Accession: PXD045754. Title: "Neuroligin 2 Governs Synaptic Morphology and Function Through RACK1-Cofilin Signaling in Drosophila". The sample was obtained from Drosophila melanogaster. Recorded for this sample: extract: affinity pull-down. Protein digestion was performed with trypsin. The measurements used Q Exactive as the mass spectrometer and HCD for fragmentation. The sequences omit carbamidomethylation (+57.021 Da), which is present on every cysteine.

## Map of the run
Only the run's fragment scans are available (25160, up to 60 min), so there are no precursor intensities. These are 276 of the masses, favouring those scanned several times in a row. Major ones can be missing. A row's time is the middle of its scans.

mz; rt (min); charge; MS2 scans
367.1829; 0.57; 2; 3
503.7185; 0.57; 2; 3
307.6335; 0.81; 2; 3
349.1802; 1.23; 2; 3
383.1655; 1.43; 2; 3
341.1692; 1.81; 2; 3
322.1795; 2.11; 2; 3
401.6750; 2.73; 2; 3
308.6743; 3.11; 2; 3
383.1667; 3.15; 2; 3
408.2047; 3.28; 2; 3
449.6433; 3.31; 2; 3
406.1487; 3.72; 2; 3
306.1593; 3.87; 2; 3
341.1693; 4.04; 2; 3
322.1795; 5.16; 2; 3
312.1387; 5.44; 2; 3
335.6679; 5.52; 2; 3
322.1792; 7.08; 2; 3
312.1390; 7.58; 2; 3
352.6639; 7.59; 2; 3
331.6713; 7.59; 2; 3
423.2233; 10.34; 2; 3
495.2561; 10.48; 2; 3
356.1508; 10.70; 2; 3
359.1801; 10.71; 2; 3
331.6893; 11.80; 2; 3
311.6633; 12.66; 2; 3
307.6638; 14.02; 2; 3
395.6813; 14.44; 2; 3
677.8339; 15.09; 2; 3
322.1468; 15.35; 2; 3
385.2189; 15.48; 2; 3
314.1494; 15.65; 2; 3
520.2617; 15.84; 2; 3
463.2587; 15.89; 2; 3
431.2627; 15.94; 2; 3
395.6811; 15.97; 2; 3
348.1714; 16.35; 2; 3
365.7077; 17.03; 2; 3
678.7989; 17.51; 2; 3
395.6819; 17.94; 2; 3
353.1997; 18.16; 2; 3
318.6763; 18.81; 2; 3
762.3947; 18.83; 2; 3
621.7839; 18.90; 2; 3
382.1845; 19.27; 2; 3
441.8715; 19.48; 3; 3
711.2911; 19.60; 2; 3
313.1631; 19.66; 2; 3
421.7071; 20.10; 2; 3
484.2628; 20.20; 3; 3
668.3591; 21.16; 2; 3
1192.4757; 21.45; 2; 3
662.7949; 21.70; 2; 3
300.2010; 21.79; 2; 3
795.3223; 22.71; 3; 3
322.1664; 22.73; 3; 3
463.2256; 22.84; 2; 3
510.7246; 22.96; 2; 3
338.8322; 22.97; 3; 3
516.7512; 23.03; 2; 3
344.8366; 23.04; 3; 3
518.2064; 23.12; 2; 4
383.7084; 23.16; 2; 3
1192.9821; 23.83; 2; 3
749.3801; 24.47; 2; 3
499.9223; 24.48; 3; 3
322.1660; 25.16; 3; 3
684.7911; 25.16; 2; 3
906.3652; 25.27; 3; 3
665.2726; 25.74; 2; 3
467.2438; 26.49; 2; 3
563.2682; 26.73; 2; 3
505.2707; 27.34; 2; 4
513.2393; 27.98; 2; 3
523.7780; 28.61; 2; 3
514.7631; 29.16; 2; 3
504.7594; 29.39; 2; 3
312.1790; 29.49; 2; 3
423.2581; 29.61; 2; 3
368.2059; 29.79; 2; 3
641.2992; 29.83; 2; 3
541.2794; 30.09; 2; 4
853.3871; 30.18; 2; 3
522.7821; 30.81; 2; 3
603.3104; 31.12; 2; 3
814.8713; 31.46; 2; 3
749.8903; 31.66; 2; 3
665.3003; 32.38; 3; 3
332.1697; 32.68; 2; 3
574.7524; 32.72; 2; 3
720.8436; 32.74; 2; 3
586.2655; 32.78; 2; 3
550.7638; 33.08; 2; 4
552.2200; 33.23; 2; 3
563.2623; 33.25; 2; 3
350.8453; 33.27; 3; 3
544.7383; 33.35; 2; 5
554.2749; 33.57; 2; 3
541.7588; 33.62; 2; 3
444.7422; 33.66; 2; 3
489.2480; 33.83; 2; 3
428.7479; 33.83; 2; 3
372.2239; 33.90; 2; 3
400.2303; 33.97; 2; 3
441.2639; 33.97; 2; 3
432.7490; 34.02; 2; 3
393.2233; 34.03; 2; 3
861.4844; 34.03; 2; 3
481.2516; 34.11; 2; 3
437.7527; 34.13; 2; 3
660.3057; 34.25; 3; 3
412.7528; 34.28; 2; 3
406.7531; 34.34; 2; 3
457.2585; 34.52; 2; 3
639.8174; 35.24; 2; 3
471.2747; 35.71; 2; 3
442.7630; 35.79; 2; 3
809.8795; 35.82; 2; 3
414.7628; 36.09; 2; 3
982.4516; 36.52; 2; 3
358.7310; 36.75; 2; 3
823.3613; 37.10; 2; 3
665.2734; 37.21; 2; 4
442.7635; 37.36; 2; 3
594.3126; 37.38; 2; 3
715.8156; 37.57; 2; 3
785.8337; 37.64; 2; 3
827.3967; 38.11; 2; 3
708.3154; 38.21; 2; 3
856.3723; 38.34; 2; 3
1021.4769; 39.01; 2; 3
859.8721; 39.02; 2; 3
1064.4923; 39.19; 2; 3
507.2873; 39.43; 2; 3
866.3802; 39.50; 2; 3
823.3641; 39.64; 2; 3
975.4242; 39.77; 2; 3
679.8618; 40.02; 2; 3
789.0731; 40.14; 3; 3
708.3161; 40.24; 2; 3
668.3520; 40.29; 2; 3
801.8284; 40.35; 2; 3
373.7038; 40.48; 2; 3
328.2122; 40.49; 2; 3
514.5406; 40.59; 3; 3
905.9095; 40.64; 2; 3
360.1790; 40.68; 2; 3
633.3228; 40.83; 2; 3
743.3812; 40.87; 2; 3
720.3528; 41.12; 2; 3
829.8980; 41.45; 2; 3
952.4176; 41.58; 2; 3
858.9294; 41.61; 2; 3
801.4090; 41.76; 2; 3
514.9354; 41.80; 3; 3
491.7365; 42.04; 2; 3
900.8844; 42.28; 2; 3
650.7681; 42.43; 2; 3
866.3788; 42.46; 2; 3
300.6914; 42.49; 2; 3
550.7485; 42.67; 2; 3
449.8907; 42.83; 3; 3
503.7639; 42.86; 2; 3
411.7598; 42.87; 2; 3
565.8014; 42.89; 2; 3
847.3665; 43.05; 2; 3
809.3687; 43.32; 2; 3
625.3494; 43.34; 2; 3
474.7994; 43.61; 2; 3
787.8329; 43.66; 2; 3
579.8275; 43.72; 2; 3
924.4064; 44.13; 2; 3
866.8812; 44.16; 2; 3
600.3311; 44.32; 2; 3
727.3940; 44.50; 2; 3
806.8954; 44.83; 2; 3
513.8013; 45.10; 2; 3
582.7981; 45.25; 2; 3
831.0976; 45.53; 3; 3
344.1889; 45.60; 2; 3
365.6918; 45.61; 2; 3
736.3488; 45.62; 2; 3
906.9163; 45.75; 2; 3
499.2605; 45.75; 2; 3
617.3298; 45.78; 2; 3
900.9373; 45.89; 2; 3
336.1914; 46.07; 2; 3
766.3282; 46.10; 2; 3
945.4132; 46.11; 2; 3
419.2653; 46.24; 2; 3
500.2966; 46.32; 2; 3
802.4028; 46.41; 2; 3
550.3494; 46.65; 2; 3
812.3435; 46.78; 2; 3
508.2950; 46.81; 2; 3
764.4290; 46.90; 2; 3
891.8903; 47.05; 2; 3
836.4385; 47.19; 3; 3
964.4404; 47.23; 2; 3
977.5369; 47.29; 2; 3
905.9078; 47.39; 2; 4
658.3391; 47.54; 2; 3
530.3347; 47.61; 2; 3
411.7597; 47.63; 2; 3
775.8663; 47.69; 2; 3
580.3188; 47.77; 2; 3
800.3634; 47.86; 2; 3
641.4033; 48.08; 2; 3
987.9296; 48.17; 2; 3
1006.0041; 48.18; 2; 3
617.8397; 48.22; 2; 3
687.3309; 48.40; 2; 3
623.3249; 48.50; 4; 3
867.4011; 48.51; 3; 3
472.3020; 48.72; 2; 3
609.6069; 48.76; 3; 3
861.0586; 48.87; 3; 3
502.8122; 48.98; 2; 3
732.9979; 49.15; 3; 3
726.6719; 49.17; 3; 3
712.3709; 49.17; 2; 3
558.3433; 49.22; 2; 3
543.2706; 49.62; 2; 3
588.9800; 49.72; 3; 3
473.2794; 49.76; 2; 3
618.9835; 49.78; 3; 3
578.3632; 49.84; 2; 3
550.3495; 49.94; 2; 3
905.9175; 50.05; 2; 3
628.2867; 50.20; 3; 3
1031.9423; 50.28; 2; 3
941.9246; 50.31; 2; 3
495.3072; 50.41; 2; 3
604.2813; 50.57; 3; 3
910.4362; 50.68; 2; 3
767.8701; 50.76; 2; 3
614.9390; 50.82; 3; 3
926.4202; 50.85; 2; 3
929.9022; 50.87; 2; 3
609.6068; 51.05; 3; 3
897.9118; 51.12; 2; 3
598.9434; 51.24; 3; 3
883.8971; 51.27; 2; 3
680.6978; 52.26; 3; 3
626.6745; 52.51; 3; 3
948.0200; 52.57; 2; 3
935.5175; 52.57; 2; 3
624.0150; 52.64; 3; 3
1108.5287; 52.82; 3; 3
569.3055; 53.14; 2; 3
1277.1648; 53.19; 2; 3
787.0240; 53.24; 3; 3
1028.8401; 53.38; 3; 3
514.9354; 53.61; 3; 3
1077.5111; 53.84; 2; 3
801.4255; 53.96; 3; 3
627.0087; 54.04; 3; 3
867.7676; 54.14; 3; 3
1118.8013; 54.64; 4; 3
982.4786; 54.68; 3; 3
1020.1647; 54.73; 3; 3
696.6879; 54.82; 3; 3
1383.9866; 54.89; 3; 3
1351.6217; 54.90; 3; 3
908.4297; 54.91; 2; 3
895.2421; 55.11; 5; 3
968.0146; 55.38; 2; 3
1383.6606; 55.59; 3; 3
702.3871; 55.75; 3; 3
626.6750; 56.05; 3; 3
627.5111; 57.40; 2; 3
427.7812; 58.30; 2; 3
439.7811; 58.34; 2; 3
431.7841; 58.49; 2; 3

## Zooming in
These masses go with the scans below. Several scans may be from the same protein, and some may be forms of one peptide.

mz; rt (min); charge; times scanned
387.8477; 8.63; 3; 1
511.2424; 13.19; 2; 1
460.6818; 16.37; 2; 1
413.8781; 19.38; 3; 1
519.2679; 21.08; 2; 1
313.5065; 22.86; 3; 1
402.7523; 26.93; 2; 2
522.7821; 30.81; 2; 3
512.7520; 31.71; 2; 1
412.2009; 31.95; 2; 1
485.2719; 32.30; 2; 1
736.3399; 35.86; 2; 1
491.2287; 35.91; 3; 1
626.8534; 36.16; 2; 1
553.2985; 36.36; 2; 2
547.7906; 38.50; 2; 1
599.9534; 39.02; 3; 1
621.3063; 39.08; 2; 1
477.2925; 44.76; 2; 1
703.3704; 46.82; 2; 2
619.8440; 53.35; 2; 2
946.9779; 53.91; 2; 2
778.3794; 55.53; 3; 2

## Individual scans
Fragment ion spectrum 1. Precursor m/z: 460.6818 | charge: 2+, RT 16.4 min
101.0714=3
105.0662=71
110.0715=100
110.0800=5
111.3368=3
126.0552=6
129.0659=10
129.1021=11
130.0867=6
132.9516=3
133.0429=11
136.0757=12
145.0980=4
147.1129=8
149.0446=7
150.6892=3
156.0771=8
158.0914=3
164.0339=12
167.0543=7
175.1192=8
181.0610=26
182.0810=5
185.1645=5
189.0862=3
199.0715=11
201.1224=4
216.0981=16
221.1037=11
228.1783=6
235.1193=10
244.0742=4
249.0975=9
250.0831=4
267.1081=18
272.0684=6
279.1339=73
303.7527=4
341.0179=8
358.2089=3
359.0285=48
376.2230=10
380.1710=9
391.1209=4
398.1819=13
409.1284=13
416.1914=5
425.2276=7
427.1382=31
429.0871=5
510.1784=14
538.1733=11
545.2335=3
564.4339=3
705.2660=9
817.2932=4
Best hit: SQCEHPY
Reliability: high
Marked peaks: immonium Q = 101.0714; immonium H = 110.0715; immonium C(cam) = 133.0429; immonium Y = 136.0757; y1 = 182.0810; b2-NH3 = 199.0715; b2 = 216.0981; y2 = 279.1339; y3-H2O = 398.1819; int(CEH-H2O) = 409.1284; y3 = 416.1914; int(CEH) = 427.1382; y4 = 545.2335; y5 = 705.2660

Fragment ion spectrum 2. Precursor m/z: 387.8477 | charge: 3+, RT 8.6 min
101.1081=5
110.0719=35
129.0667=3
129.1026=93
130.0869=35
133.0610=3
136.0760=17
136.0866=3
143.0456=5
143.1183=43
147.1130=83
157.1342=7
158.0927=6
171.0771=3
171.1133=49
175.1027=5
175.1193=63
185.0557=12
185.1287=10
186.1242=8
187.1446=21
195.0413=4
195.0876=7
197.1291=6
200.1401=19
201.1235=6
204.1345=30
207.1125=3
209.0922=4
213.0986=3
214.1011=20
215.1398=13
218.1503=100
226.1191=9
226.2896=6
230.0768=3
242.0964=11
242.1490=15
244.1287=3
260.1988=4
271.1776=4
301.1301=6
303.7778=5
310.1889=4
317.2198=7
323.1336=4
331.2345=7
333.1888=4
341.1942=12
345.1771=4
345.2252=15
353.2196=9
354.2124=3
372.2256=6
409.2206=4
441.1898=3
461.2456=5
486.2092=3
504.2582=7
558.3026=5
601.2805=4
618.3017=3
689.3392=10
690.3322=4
Best hit: DNDKANYHGK
Reliability: high
Marked peaks: immonium K = 101.1081; immonium H = 110.0719; y1-H2O = 129.1026; y1-NH3 = 130.0869; immonium Y = 136.0760; y1 = 147.1130; y2-H2O = 186.1242; y2 = 204.1345; b2 = 230.0768; y3 = 341.1942; y6++ = 345.1771; y7++ = 409.2206; int(ANYH) = 486.2092; y4 = 504.2582; y5-NH3 = 601.2805; y5 = 618.3017; y6 = 689.3392

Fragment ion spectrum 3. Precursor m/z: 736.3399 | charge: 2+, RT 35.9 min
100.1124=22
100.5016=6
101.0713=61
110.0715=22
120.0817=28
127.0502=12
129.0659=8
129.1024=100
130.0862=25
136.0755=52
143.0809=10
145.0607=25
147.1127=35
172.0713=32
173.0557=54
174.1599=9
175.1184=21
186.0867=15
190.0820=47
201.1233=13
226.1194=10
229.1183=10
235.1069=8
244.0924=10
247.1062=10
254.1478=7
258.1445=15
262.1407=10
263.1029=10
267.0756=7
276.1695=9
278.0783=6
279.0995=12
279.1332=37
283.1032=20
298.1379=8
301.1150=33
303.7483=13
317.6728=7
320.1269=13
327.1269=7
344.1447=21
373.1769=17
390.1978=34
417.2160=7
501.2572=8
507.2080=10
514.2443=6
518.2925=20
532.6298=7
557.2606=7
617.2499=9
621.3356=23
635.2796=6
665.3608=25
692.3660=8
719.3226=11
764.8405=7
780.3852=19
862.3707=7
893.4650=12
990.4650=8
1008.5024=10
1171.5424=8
Best hit: DGQYDLDFKNEK
Reliability: high
Marked peaks: immonium Q = 101.0713; immonium F = 120.0817; y1-H2O = 129.1024; y1-NH3 = 130.0862; immonium Y = 136.0755; a2 = 145.0607; y1 = 147.1127; b2 = 173.0557; y2-H2O = 258.1445; b3-H2O = 283.1032; b3 = 301.1150; int(DLD) = 344.1447; y3-NH3 = 373.1769; y3 = 390.1978; int(YDLD) = 507.2080; y4 = 518.2925; y5 = 665.3608; y6 = 780.3852; y7 = 893.4650; y8 = 1008.5024

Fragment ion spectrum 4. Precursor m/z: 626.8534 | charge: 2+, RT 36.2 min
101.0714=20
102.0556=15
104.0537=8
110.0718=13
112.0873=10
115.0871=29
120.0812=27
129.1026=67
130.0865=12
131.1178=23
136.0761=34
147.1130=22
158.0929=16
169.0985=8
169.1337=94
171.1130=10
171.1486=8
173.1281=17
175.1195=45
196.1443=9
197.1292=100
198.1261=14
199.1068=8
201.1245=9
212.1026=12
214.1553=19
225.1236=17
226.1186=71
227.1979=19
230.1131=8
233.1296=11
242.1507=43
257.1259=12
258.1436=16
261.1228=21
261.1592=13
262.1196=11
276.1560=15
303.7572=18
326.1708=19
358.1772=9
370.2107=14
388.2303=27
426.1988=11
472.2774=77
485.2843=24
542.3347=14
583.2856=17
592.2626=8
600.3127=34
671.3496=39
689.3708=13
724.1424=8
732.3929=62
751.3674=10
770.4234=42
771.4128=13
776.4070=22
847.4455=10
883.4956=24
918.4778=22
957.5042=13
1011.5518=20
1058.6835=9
Best hit: LQQLVAPDNVR
Reliability: high
Marked peaks: immonium Q = 101.0714; immonium R-NH3 = 112.0873; y1-NH3 = 158.0929; y1 = 175.1195; a2 = 214.1553; b2-NH3 = 225.1236; b2 = 242.1507; b3 = 370.2107; y3 = 388.2303; int(PDNV) = 426.1988; y5-NH3 = 583.2856; y5 = 600.3127; y6 = 671.3496; y7 = 770.4234; y8 = 883.4956; y9 = 1011.5518

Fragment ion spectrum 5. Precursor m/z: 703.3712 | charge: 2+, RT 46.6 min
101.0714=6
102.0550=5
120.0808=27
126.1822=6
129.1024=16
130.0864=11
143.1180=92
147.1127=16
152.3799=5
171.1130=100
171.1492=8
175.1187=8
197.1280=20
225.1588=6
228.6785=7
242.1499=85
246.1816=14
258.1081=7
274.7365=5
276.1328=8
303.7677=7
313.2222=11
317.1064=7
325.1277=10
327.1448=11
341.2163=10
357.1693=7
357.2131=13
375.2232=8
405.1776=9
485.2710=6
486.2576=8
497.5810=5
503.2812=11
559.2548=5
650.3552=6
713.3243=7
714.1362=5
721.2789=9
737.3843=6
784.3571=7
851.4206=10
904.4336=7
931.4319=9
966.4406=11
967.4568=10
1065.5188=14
Best hit: GLAVVDNSFQEVK
Reliability: high
Marked peaks: immonium Q = 101.0714; immonium E = 102.0550; immonium F = 120.0808; y1-H2O = 129.1024; y1-NH3 = 130.0864; a2 = 143.1180; y1 = 147.1127; b2 = 171.1130; b3 = 242.1499; y2 = 246.1816; int(QE) = 258.1081; int(FQ) = 276.1328; a4 = 313.2222; int(DNS) = 317.1064; b4 = 341.2163; y3-H2O = 357.2131; y3 = 375.2232; int(FQE) = 405.1776; y4-H2O = 485.2710; y4-NH3 = 486.2576; y4 = 503.2812; y5 = 650.3552; y6 = 737.3843; y7 = 851.4206; y8 = 966.4406; y9 = 1065.5188

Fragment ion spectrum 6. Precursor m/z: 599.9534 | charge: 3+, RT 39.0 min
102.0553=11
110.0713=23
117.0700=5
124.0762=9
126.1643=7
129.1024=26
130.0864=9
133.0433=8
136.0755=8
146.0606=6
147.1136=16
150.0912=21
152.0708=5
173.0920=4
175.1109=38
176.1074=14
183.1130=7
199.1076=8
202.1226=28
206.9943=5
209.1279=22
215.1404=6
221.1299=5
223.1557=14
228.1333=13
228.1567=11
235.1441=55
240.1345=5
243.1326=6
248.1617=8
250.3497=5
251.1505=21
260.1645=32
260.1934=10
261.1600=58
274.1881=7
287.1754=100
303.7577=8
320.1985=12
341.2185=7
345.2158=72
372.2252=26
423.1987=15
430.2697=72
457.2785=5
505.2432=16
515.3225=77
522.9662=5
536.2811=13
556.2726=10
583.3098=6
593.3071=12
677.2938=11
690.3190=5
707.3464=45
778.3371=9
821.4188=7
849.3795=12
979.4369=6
Best hit: HLGDLGNIEATGDCPTK
Reliability: high
Marked peaks: immonium E = 102.0553; immonium H = 110.0713; y1-H2O = 129.1024; y1-NH3 = 130.0864; immonium C(cam) = 133.0433; y1 = 147.1136; a2 = 223.1557; y2 = 248.1617; b2 = 251.1505; y3 = 345.2158; b4 = 423.1987; y4 = 505.2432; b5 = 536.2811; b6 = 593.3071; y6 = 677.2938; b7-NH3 = 690.3190; b7 = 707.3464; y7 = 778.3371; y8 = 849.3795

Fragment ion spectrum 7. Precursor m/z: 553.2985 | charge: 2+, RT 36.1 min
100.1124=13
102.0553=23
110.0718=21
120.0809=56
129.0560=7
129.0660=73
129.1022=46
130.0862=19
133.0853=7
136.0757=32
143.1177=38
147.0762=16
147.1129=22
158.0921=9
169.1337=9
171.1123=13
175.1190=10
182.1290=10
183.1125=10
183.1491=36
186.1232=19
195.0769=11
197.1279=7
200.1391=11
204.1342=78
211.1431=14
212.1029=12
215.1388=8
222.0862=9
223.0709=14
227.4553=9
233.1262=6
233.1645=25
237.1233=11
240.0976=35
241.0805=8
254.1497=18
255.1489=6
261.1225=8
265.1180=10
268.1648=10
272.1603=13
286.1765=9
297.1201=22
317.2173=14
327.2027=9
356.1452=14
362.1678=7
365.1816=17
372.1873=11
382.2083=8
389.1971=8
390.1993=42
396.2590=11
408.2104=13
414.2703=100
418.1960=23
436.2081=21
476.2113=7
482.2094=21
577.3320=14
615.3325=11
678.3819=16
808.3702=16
Best hit: EQGITYPIGK
Reliability: high
Marked peaks: a1 = 102.0553; y1-H2O = 129.1022; y1-NH3 = 130.0862; immonium Y = 136.0757; y1 = 147.1129; y2-H2O = 186.1232; y2 = 204.1342; b2-H2O = 240.0976; b2-NH3 = 241.0805; int(GIT-H2O) = 254.1497; int(PIG) = 268.1648; int(GIT) = 272.1603; b3-H2O = 297.1201; y3 = 317.2173; int(TYP) = 362.1678; y4-H2O = 396.2590; y4 = 414.2703; y5 = 577.3320; y6 = 678.3819

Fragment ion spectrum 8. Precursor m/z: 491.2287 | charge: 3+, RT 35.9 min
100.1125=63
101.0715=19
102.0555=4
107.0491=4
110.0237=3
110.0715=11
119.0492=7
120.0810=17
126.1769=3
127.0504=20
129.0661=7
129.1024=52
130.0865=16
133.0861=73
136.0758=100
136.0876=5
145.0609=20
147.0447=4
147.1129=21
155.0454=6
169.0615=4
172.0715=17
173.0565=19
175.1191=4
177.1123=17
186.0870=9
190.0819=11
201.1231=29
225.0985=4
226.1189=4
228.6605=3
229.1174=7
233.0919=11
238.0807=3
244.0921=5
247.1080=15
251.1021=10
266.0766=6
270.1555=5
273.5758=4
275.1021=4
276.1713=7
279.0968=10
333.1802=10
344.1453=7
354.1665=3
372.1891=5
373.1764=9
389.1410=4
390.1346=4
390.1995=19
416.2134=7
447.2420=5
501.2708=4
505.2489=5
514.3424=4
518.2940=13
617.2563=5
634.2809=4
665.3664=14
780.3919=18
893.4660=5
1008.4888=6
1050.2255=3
The same neutral mass as scan 3, in a different charge state and at about the same time. Shared peaks include that scan's b2, y1, y3, y4, y5, y6, y7 and y8.
Best hit: DGQYDLDFKNEK
Reliability: high
Marked peaks: immonium Q = 101.0715; immonium E = 102.0555; immonium F = 120.0810; y1-H2O = 129.1024; y1-NH3 = 130.0865; immonium Y = 136.0758; a2 = 145.0609; y1 = 147.1129; b2-H2O = 155.0454; b2 = 173.0565; y5++ = 333.1802; int(DLD) = 344.1453; y3-H2O = 372.1891; y3-NH3 = 373.1764; y3 = 390.1995; y7++ = 447.2420; y4-NH3 = 501.2708; y4 = 518.2940; y5 = 665.3664; y6 = 780.3919; y7 = 893.4660; y8 = 1008.4888

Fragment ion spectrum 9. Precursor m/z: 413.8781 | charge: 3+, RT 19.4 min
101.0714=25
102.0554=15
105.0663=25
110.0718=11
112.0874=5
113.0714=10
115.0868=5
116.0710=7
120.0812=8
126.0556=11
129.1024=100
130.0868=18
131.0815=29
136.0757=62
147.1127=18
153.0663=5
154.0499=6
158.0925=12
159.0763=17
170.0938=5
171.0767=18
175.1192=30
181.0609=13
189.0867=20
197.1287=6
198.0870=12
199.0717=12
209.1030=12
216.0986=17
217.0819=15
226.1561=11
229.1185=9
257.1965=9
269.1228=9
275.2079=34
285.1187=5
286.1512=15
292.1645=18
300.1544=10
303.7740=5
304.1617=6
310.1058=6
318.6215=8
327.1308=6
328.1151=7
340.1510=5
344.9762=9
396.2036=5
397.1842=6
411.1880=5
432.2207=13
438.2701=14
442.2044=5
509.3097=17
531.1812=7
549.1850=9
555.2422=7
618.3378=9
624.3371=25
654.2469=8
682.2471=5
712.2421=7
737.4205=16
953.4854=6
Best hit: ASQSEIDAYKK
Reliability: high
Marked peaks: immonium Q = 101.0714; immonium E = 102.0554; y1-H2O = 129.1024; y1-NH3 = 130.0868; a2 = 131.0815; immonium Y = 136.0757; y1 = 147.1127; b2 = 159.0763; y2-H2O = 257.1965; b3-H2O = 269.1228; y2 = 275.2079; int(IDA) = 300.1544; y5-NH3++ = 304.1617; y3 = 438.2701; y4 = 509.3097; y5 = 624.3371; y6 = 737.4205; y8 = 953.4854

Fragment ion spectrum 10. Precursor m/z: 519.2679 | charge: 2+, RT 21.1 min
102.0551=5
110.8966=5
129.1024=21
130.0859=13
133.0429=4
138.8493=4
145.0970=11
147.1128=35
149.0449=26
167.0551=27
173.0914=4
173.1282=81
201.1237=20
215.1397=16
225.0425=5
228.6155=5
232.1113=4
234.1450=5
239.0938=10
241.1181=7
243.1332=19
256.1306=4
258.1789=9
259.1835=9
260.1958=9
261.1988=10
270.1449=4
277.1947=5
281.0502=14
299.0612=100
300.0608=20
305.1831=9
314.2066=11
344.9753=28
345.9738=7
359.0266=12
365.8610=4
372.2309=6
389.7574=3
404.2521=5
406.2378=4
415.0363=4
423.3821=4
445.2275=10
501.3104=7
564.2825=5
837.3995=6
Best hit: SLATTCVASK
Reliability: high
Marked peaks: y1-H2O = 129.1024; y1-NH3 = 130.0859; immonium C(cam) = 133.0429; y1 = 147.1128; a2 = 173.1282; b2 = 201.1237; y2 = 234.1450; y3 = 305.1831; y4 = 404.2521; y5 = 564.2825

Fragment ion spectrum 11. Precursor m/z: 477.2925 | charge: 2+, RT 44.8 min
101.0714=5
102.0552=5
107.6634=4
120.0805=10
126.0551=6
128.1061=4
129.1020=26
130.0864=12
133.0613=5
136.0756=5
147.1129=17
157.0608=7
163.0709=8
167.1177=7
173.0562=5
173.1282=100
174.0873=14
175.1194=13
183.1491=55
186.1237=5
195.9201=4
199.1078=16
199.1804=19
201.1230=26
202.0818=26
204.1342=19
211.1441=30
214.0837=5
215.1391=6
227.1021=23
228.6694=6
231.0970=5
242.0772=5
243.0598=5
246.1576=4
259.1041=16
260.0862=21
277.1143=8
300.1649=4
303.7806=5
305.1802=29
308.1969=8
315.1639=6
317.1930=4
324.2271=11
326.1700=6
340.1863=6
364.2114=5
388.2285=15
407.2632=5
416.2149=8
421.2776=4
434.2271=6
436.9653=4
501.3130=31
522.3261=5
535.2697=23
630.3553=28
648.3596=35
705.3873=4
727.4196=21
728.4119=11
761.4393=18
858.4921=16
Best hit: LLPELAAAR
Reliability: high
Marked peaks: immonium E = 102.0552; y1 = 175.1194; a2 = 199.1804; y2 = 246.1576; y3-NH3 = 300.1649; y3 = 317.1930; b3 = 324.2271; y7++ = 364.2114; y4 = 388.2285; y5 = 501.3130; y6 = 630.3553; y7 = 727.4196

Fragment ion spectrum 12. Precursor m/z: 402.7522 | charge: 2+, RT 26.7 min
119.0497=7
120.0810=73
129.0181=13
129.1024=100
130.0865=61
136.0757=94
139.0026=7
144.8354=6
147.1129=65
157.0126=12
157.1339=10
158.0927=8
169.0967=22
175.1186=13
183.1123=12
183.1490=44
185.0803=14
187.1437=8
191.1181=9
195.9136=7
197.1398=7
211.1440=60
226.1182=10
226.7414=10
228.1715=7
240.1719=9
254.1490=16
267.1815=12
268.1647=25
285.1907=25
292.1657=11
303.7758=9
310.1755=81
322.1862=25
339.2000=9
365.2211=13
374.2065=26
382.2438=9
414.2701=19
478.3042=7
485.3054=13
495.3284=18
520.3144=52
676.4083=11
Best hit: KGVPLYK
Reliability: high
Marked peaks: y1-H2O = 129.1024; y1-NH3 = 130.0865; immonium Y = 136.0757; y1 = 147.1129; b2-NH3 = 169.0967; b4-NH3++ = 183.1123; int(PL-CO) = 183.1490; int(PL) = 211.1440; int(GVP) = 254.1490; b3-H2O = 267.1815; b3-NH3 = 268.1647; b3 = 285.1907; y2-H2O = 292.1657; y2 = 310.1755; b4-NH3 = 365.2211; int(PLY) = 374.2065; b4 = 382.2438; b5-NH3 = 478.3042; b5 = 495.3284; y4 = 520.3144; y6 = 676.4083

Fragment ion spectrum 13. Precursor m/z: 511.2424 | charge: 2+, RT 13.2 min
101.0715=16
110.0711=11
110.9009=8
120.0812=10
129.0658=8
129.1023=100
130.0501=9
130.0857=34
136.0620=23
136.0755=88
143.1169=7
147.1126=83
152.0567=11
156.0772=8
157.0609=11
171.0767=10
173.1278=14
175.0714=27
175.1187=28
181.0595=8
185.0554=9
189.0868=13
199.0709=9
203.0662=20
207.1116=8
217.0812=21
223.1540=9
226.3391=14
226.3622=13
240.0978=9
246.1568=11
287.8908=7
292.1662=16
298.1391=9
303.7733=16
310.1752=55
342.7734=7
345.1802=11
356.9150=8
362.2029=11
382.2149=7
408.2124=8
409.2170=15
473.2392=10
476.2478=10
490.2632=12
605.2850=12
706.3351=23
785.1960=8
Best hit: DSLTDQNTK
Reliability: high
Marked peaks: immonium Q = 101.0715; y1-H2O = 129.1023; y1-NH3 = 130.0857; y1 = 147.1126; a2 = 175.0714; b2-H2O = 185.0554; b2 = 203.0662; b3-H2O = 298.1391; y3-NH3 = 345.1802; y3 = 362.2029; y4-NH3 = 473.2392; y4 = 490.2632; y5 = 605.2850; y6 = 706.3351

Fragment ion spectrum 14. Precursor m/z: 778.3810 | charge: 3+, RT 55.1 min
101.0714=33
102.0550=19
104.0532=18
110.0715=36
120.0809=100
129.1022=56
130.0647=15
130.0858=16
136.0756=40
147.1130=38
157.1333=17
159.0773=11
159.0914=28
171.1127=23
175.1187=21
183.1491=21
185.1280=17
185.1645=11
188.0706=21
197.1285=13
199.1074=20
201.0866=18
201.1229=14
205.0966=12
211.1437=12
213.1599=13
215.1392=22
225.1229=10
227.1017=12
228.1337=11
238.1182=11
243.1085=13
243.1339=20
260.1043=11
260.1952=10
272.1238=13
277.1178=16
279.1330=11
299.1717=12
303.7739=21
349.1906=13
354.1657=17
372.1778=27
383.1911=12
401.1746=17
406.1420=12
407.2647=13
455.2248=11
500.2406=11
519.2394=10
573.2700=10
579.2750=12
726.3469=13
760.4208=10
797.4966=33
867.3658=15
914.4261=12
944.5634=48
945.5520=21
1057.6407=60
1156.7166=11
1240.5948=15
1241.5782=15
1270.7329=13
Best hit: LAMQEFM[Oxidation]ILPTGATSFTEAMK
Reliability: fairly high
Marked peaks: immonium Q = 101.0714; immonium E = 102.0550; immonium M = 104.0532; immonium F = 120.0809; y1-H2O = 129.1022; y1-NH3 = 130.0858; y1 = 147.1130; a2 = 157.1333; b2 = 185.1280; y3 = 349.1906; b5 = 573.2700; y5 = 579.2750; y6 = 726.3469; b7 = 867.3658; y8 = 914.4261; y12 = 1240.5948

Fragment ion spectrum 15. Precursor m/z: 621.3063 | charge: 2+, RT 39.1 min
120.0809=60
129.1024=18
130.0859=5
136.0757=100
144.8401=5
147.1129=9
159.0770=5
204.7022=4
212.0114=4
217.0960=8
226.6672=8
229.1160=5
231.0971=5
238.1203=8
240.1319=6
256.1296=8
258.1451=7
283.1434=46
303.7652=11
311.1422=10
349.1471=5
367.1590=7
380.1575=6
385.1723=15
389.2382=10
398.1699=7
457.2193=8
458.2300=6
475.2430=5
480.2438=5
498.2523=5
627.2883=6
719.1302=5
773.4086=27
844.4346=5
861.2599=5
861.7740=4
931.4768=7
Best hit: YFSAPGTELEK
Reliability: high
Marked peaks: immonium F = 120.0809; y1-H2O = 129.1024; y1-NH3 = 130.0859; immonium Y = 136.0757; y1 = 147.1129; int(SA) = 159.0770; int(TE) = 231.0971; int(SAP-H2O) = 238.1203; int(SAP) = 256.1296; y2-H2O = 258.1451; a2 = 283.1434; b2 = 311.1422; b3-H2O = 380.1575; int(PGTE) = 385.1723; y3 = 389.2382; b3 = 398.1699; y7 = 773.4086; y8 = 844.4346; y9 = 931.4768

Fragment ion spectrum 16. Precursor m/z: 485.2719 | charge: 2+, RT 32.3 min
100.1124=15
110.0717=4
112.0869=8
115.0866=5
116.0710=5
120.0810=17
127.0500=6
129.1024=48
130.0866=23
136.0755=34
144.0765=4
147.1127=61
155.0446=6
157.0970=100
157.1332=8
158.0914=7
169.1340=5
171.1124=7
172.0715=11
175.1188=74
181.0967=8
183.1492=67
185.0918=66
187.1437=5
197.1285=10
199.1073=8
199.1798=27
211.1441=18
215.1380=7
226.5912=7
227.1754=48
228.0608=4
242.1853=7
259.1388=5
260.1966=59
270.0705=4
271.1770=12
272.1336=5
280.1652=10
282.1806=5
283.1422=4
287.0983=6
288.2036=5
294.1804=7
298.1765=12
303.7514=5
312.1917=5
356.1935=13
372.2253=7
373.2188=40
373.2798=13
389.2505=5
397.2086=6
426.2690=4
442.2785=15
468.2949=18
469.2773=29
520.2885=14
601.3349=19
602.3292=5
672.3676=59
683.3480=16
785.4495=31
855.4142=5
Best hit: SPIADPTLR
Reliability: high
Marked peaks: immonium R-NH3 = 112.0869; a2 = 157.0970; y1-NH3 = 158.0914; y1 = 175.1188; b2 = 185.0918; y2-NH3 = 271.1770; b3-H2O = 280.1652; int(PIA) = 282.1806; y2 = 288.2036; int(PTL-H2O) = 294.1804; b3 = 298.1765; int(PTL) = 312.1917; y3-NH3 = 372.2253; y3 = 389.2505; int(PIAD) = 397.2086; y4-H2O = 468.2949; y4-NH3 = 469.2773; y5 = 601.3349; y6 = 672.3676; y7 = 785.4495

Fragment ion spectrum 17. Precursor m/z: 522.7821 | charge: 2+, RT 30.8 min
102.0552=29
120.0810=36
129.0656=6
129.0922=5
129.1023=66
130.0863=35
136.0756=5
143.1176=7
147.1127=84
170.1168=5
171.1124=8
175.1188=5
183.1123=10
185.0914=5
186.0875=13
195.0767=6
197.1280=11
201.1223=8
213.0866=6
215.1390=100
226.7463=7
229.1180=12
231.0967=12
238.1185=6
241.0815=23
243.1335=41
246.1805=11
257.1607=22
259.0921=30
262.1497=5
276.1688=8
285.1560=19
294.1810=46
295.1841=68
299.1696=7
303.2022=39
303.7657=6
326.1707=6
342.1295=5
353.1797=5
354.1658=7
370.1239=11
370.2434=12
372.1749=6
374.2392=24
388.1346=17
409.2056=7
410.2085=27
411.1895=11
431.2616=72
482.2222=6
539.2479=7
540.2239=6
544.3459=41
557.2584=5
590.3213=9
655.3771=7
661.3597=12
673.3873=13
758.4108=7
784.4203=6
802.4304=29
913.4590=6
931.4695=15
Best hit: IEEEIGAGVK
Reliability: high
Marked peaks: immonium E = 102.0552; int(GA) = 129.0656; y1-H2O = 129.1023; y1-NH3 = 130.0863; int(IG-CO) = 143.1176; y1 = 147.1127; int(IG) = 171.1124; int(GAG) = 186.0875; a2 = 215.1390; int(EE-CO) = 231.0967; int(EE-H2O) = 241.0815; b2 = 243.1335; y2 = 246.1805; int(EE) = 259.0921; int(GAGV) = 285.1560; int(IGAG) = 299.1696; y3 = 303.2022; b3-H2O = 354.1658; int(EEE-H2O) = 370.1239; b3 = 372.1749; y4 = 374.2392; int(EEE) = 388.1346; y5 = 431.2616; y6 = 544.3459; y7-H2O = 655.3771; y7 = 673.3873; y8-H2O = 784.4203; y8 = 802.4304; y9-H2O = 913.4590; y9 = 931.4695

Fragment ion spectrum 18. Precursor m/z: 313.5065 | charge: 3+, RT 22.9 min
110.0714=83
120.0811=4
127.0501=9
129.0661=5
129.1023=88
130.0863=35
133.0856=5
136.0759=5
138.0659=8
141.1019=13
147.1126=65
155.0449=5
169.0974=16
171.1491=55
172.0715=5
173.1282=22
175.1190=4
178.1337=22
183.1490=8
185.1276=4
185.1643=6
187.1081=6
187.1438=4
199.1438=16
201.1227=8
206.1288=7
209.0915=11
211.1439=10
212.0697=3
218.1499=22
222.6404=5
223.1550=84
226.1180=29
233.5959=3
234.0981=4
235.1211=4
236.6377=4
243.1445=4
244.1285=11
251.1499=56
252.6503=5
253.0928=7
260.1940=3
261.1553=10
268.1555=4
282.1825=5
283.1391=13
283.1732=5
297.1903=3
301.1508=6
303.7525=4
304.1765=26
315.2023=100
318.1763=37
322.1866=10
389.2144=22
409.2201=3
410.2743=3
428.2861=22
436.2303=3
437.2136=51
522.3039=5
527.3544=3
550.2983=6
Best hit: HIADLAGNK
Reliability: high
Marked peaks: immonium H = 110.0714; int(AG) = 129.0661; y1-H2O = 129.1023; y1-NH3 = 130.0863; y1 = 147.1126; int(GN) = 172.0715; int(IA) = 185.1276; a2 = 223.1550; y2-H2O = 243.1445; y2-NH3 = 244.1285; b2 = 251.1499; y2 = 261.1553; y3-NH3 = 301.1508; b3-H2O = 304.1765; y3 = 318.1763; b3 = 322.1866; y4 = 389.2144; a4 = 409.2201; b4 = 437.2136; a5 = 522.3039; b5 = 550.2983

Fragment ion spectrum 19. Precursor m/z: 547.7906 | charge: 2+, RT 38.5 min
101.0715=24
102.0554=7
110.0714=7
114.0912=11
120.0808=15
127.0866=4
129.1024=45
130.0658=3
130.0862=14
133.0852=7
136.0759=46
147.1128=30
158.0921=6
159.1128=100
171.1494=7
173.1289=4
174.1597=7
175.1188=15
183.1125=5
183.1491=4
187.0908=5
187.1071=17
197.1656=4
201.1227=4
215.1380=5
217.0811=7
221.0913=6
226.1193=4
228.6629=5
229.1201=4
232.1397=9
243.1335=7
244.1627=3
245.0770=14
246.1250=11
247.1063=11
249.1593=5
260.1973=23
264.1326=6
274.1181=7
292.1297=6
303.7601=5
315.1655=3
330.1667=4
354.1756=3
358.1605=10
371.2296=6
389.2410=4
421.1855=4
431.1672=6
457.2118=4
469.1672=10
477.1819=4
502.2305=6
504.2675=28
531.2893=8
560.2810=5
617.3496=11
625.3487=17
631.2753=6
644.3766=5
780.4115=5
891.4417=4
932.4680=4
Best hit: SVQYLN[Deamidated]EIK
Reliability: high
Marked peaks: immonium Q = 101.0715; immonium E = 102.0554; y1-H2O = 129.1024; y1-NH3 = 130.0862; immonium Y = 136.0759; y1 = 147.1128; a2 = 159.1128; b2 = 187.1071; int(LN[Deamidated]-CO) = 201.1227; int(EI-CO) = 215.1380; int(N[Deamidated]E-CO) = 217.0811; int(LN[Deamidated]) = 229.1201; int(EI) = 243.1335; int(N[Deamidated]E) = 245.0770; y2 = 260.1973; int(QY-CO) = 264.1326; int(QY) = 292.1297; b3 = 315.1655; int(LN[Deamidated]E) = 358.1605; y3-H2O = 371.2296; y3 = 389.2410; y4 = 504.2675; y5 = 617.3496; y6 = 780.4115; y7-NH3 = 891.4417

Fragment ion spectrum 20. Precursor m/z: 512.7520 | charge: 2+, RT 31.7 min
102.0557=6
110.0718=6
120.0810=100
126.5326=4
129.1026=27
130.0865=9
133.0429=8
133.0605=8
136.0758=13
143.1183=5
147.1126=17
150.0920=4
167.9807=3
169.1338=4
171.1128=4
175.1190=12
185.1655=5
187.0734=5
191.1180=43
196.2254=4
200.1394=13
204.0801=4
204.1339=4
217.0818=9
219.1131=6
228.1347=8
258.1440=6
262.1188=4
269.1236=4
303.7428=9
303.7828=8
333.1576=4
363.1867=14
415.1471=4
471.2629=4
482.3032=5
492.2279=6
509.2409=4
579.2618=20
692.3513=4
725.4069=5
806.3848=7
Best hit: AFNISESEK
Reliability: high
Marked peaks: immonium E = 102.0557; immonium F = 120.0810; y1-H2O = 129.1026; y1-NH3 = 130.0865; y1 = 147.1126; a2 = 191.1180; int(NI-CO) = 200.1394; int(SE) = 217.0818; b2 = 219.1131; int(NI) = 228.1347; y2-H2O = 258.1440; int(FN) = 262.1188; b3 = 333.1576; y3 = 363.1867; y4 = 492.2279; y5 = 579.2618; y6 = 692.3513; y7 = 806.3848

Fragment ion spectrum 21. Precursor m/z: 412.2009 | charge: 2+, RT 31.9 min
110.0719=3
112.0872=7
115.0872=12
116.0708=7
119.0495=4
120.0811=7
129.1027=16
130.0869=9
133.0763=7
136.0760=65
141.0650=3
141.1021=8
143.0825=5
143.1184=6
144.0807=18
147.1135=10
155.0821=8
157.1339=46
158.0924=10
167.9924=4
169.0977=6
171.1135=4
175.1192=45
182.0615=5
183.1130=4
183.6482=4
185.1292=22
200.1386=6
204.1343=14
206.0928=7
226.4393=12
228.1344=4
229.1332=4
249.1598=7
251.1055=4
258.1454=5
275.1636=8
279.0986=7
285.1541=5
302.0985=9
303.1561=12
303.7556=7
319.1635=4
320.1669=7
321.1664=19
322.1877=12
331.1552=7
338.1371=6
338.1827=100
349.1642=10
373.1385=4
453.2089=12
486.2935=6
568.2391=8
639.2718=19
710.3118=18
Best hit: LASDDFR
Reliability: very low
Marked peaks: immonium R-NH3 = 112.0872; immonium F = 120.0811; a2 = 157.1339; y1-NH3 = 158.0924; y1 = 175.1192; b2 = 185.1292; y2 = 322.1877; y5 = 639.2718; y6 = 710.3118

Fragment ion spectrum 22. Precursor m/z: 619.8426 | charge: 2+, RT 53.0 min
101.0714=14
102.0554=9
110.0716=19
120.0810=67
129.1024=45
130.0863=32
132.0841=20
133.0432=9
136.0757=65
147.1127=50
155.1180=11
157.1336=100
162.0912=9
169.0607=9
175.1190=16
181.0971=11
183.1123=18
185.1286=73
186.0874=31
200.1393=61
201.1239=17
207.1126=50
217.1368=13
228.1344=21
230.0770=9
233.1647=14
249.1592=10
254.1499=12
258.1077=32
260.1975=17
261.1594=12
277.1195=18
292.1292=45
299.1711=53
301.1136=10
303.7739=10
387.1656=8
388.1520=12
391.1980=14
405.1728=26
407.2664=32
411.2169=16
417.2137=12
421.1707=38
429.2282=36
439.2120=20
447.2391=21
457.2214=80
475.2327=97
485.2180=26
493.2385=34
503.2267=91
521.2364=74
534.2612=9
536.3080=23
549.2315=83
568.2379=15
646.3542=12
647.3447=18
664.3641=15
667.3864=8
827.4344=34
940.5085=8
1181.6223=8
Best hit: LANLYQEFIK
Reliability: high
Marked peaks: immonium Q = 101.0714; immonium E = 102.0554; immonium F = 120.0810; y1-H2O = 129.1024; y1-NH3 = 130.0863; immonium Y = 136.0757; y1 = 147.1127; a2 = 157.1336; b2 = 185.1286; y2 = 260.1975; b3 = 299.1711; int(NLY) = 391.1980; y3 = 407.2664; int(YQE) = 421.1707; y4 = 536.3080; int(YQEF) = 568.2379; y5-H2O = 646.3542; y5-NH3 = 647.3447; y5 = 664.3641; y6 = 827.4344; y7 = 940.5085

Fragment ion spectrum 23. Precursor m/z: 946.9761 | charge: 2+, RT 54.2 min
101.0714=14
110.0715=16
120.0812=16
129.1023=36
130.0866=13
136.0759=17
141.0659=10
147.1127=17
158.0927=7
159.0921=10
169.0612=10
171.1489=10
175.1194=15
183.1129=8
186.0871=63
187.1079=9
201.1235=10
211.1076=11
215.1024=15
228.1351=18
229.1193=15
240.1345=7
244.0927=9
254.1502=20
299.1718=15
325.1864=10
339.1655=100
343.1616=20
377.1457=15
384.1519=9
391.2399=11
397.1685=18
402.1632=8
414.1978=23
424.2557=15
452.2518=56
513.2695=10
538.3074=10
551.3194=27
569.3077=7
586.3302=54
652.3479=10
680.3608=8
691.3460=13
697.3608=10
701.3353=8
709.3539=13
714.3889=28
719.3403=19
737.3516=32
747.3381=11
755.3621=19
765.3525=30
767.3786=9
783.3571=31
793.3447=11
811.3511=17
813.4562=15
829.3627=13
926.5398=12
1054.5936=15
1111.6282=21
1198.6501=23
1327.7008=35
Best hit: ANLDVVDQASIDNFMIK
Reliability: high
Marked peaks: immonium Q = 101.0714; immonium F = 120.0812; y1-H2O = 129.1023; y1-NH3 = 130.0866; y1 = 147.1127; a2 = 158.0927; b2-NH3 = 169.0612; b2 = 186.0871; b3 = 299.1718; int(NLD) = 343.1616; int(DNF) = 377.1457; y3 = 391.2399; b4-NH3 = 397.1685; int(DQAS) = 402.1632; b4 = 414.1978; b5 = 513.2695; y4 = 538.3074; y5 = 652.3479; b7-H2O = 709.3539; y6 = 767.3786

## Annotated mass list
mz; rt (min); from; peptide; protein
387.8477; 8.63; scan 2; DNDKANYHGK; Eno
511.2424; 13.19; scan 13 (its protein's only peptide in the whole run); DSLTDQNTK; Cyp12b2 (rests on one peptide)
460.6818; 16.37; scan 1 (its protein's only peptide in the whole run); SQCEHPY; rtp (rests on one peptide)
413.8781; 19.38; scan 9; ASQSEIDAYKK; ATPsynD
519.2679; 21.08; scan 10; SLATTCVASK; FASN1
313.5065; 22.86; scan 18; HIADLAGNK; Eno
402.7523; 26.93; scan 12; KGVPLYK; Eno
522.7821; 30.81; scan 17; IEEEIGAGVK; Eno
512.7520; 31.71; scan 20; AFNISESEK; Treh
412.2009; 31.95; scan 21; LASDDFR (only a guess); -
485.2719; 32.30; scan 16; SPIADPTLR; FGGY carbohydrate kinase domain-containing protein (Q9VZJ8)
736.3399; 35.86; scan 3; DGQYDLDFKNEK; Eno
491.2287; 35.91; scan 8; DGQYDLDFKNEK; Eno
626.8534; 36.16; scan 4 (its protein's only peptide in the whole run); LQQLVAPDNVR; Spn27A (rests on one peptide)
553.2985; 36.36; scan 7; EQGITYPIGK; FASN1
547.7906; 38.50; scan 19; SVQYLN[Deamidated]EIK; eEF2
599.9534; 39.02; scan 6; HLGDLGNIEATGDCPTK; Sod1
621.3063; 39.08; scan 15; YFSAPGTELEK; Treh
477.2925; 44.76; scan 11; LLPELAAAR; FGGY carbohydrate kinase domain-containing protein (Q9VZJ8)
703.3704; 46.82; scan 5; GLAVVDNSFQEVK; Prx3
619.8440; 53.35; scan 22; LANLYQEFIK; Eno
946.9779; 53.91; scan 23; ANLDVVDQASIDNFMIK; Eno
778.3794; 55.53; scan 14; LAMQEFM[Oxidation]ILPTGATSFTEAMK; Eno

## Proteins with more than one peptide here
- Scans 2, 3, 8, 12, 14, 17, 18, 22 and 23: 8 peptides of Enolase (Eno, P15007). These scans cover residues 118-127, 147-163, 193-208, 230-250, 321-332, 344-353 and 481-490 of its 500 residues.
- Scans 7 and 10: 2 peptides of Fatty acid synthase (FASN1, B7Z001). These scans cover residues 398-407 and 1650-1659 of its 2540 residues.
- Scans 11 and 16: 2 peptides of FGGY carbohydrate kinase domain-containing protein (Dmel\CG11594, Q9VZJ8). These scans cover residues 360-368 and 391-399 of its 548 residues.
- Scans 15 and 20: 2 peptides of Trehalase (Treh, Q9W2M2). These scans cover residues 118-128 and 449-457 of its 596 residues.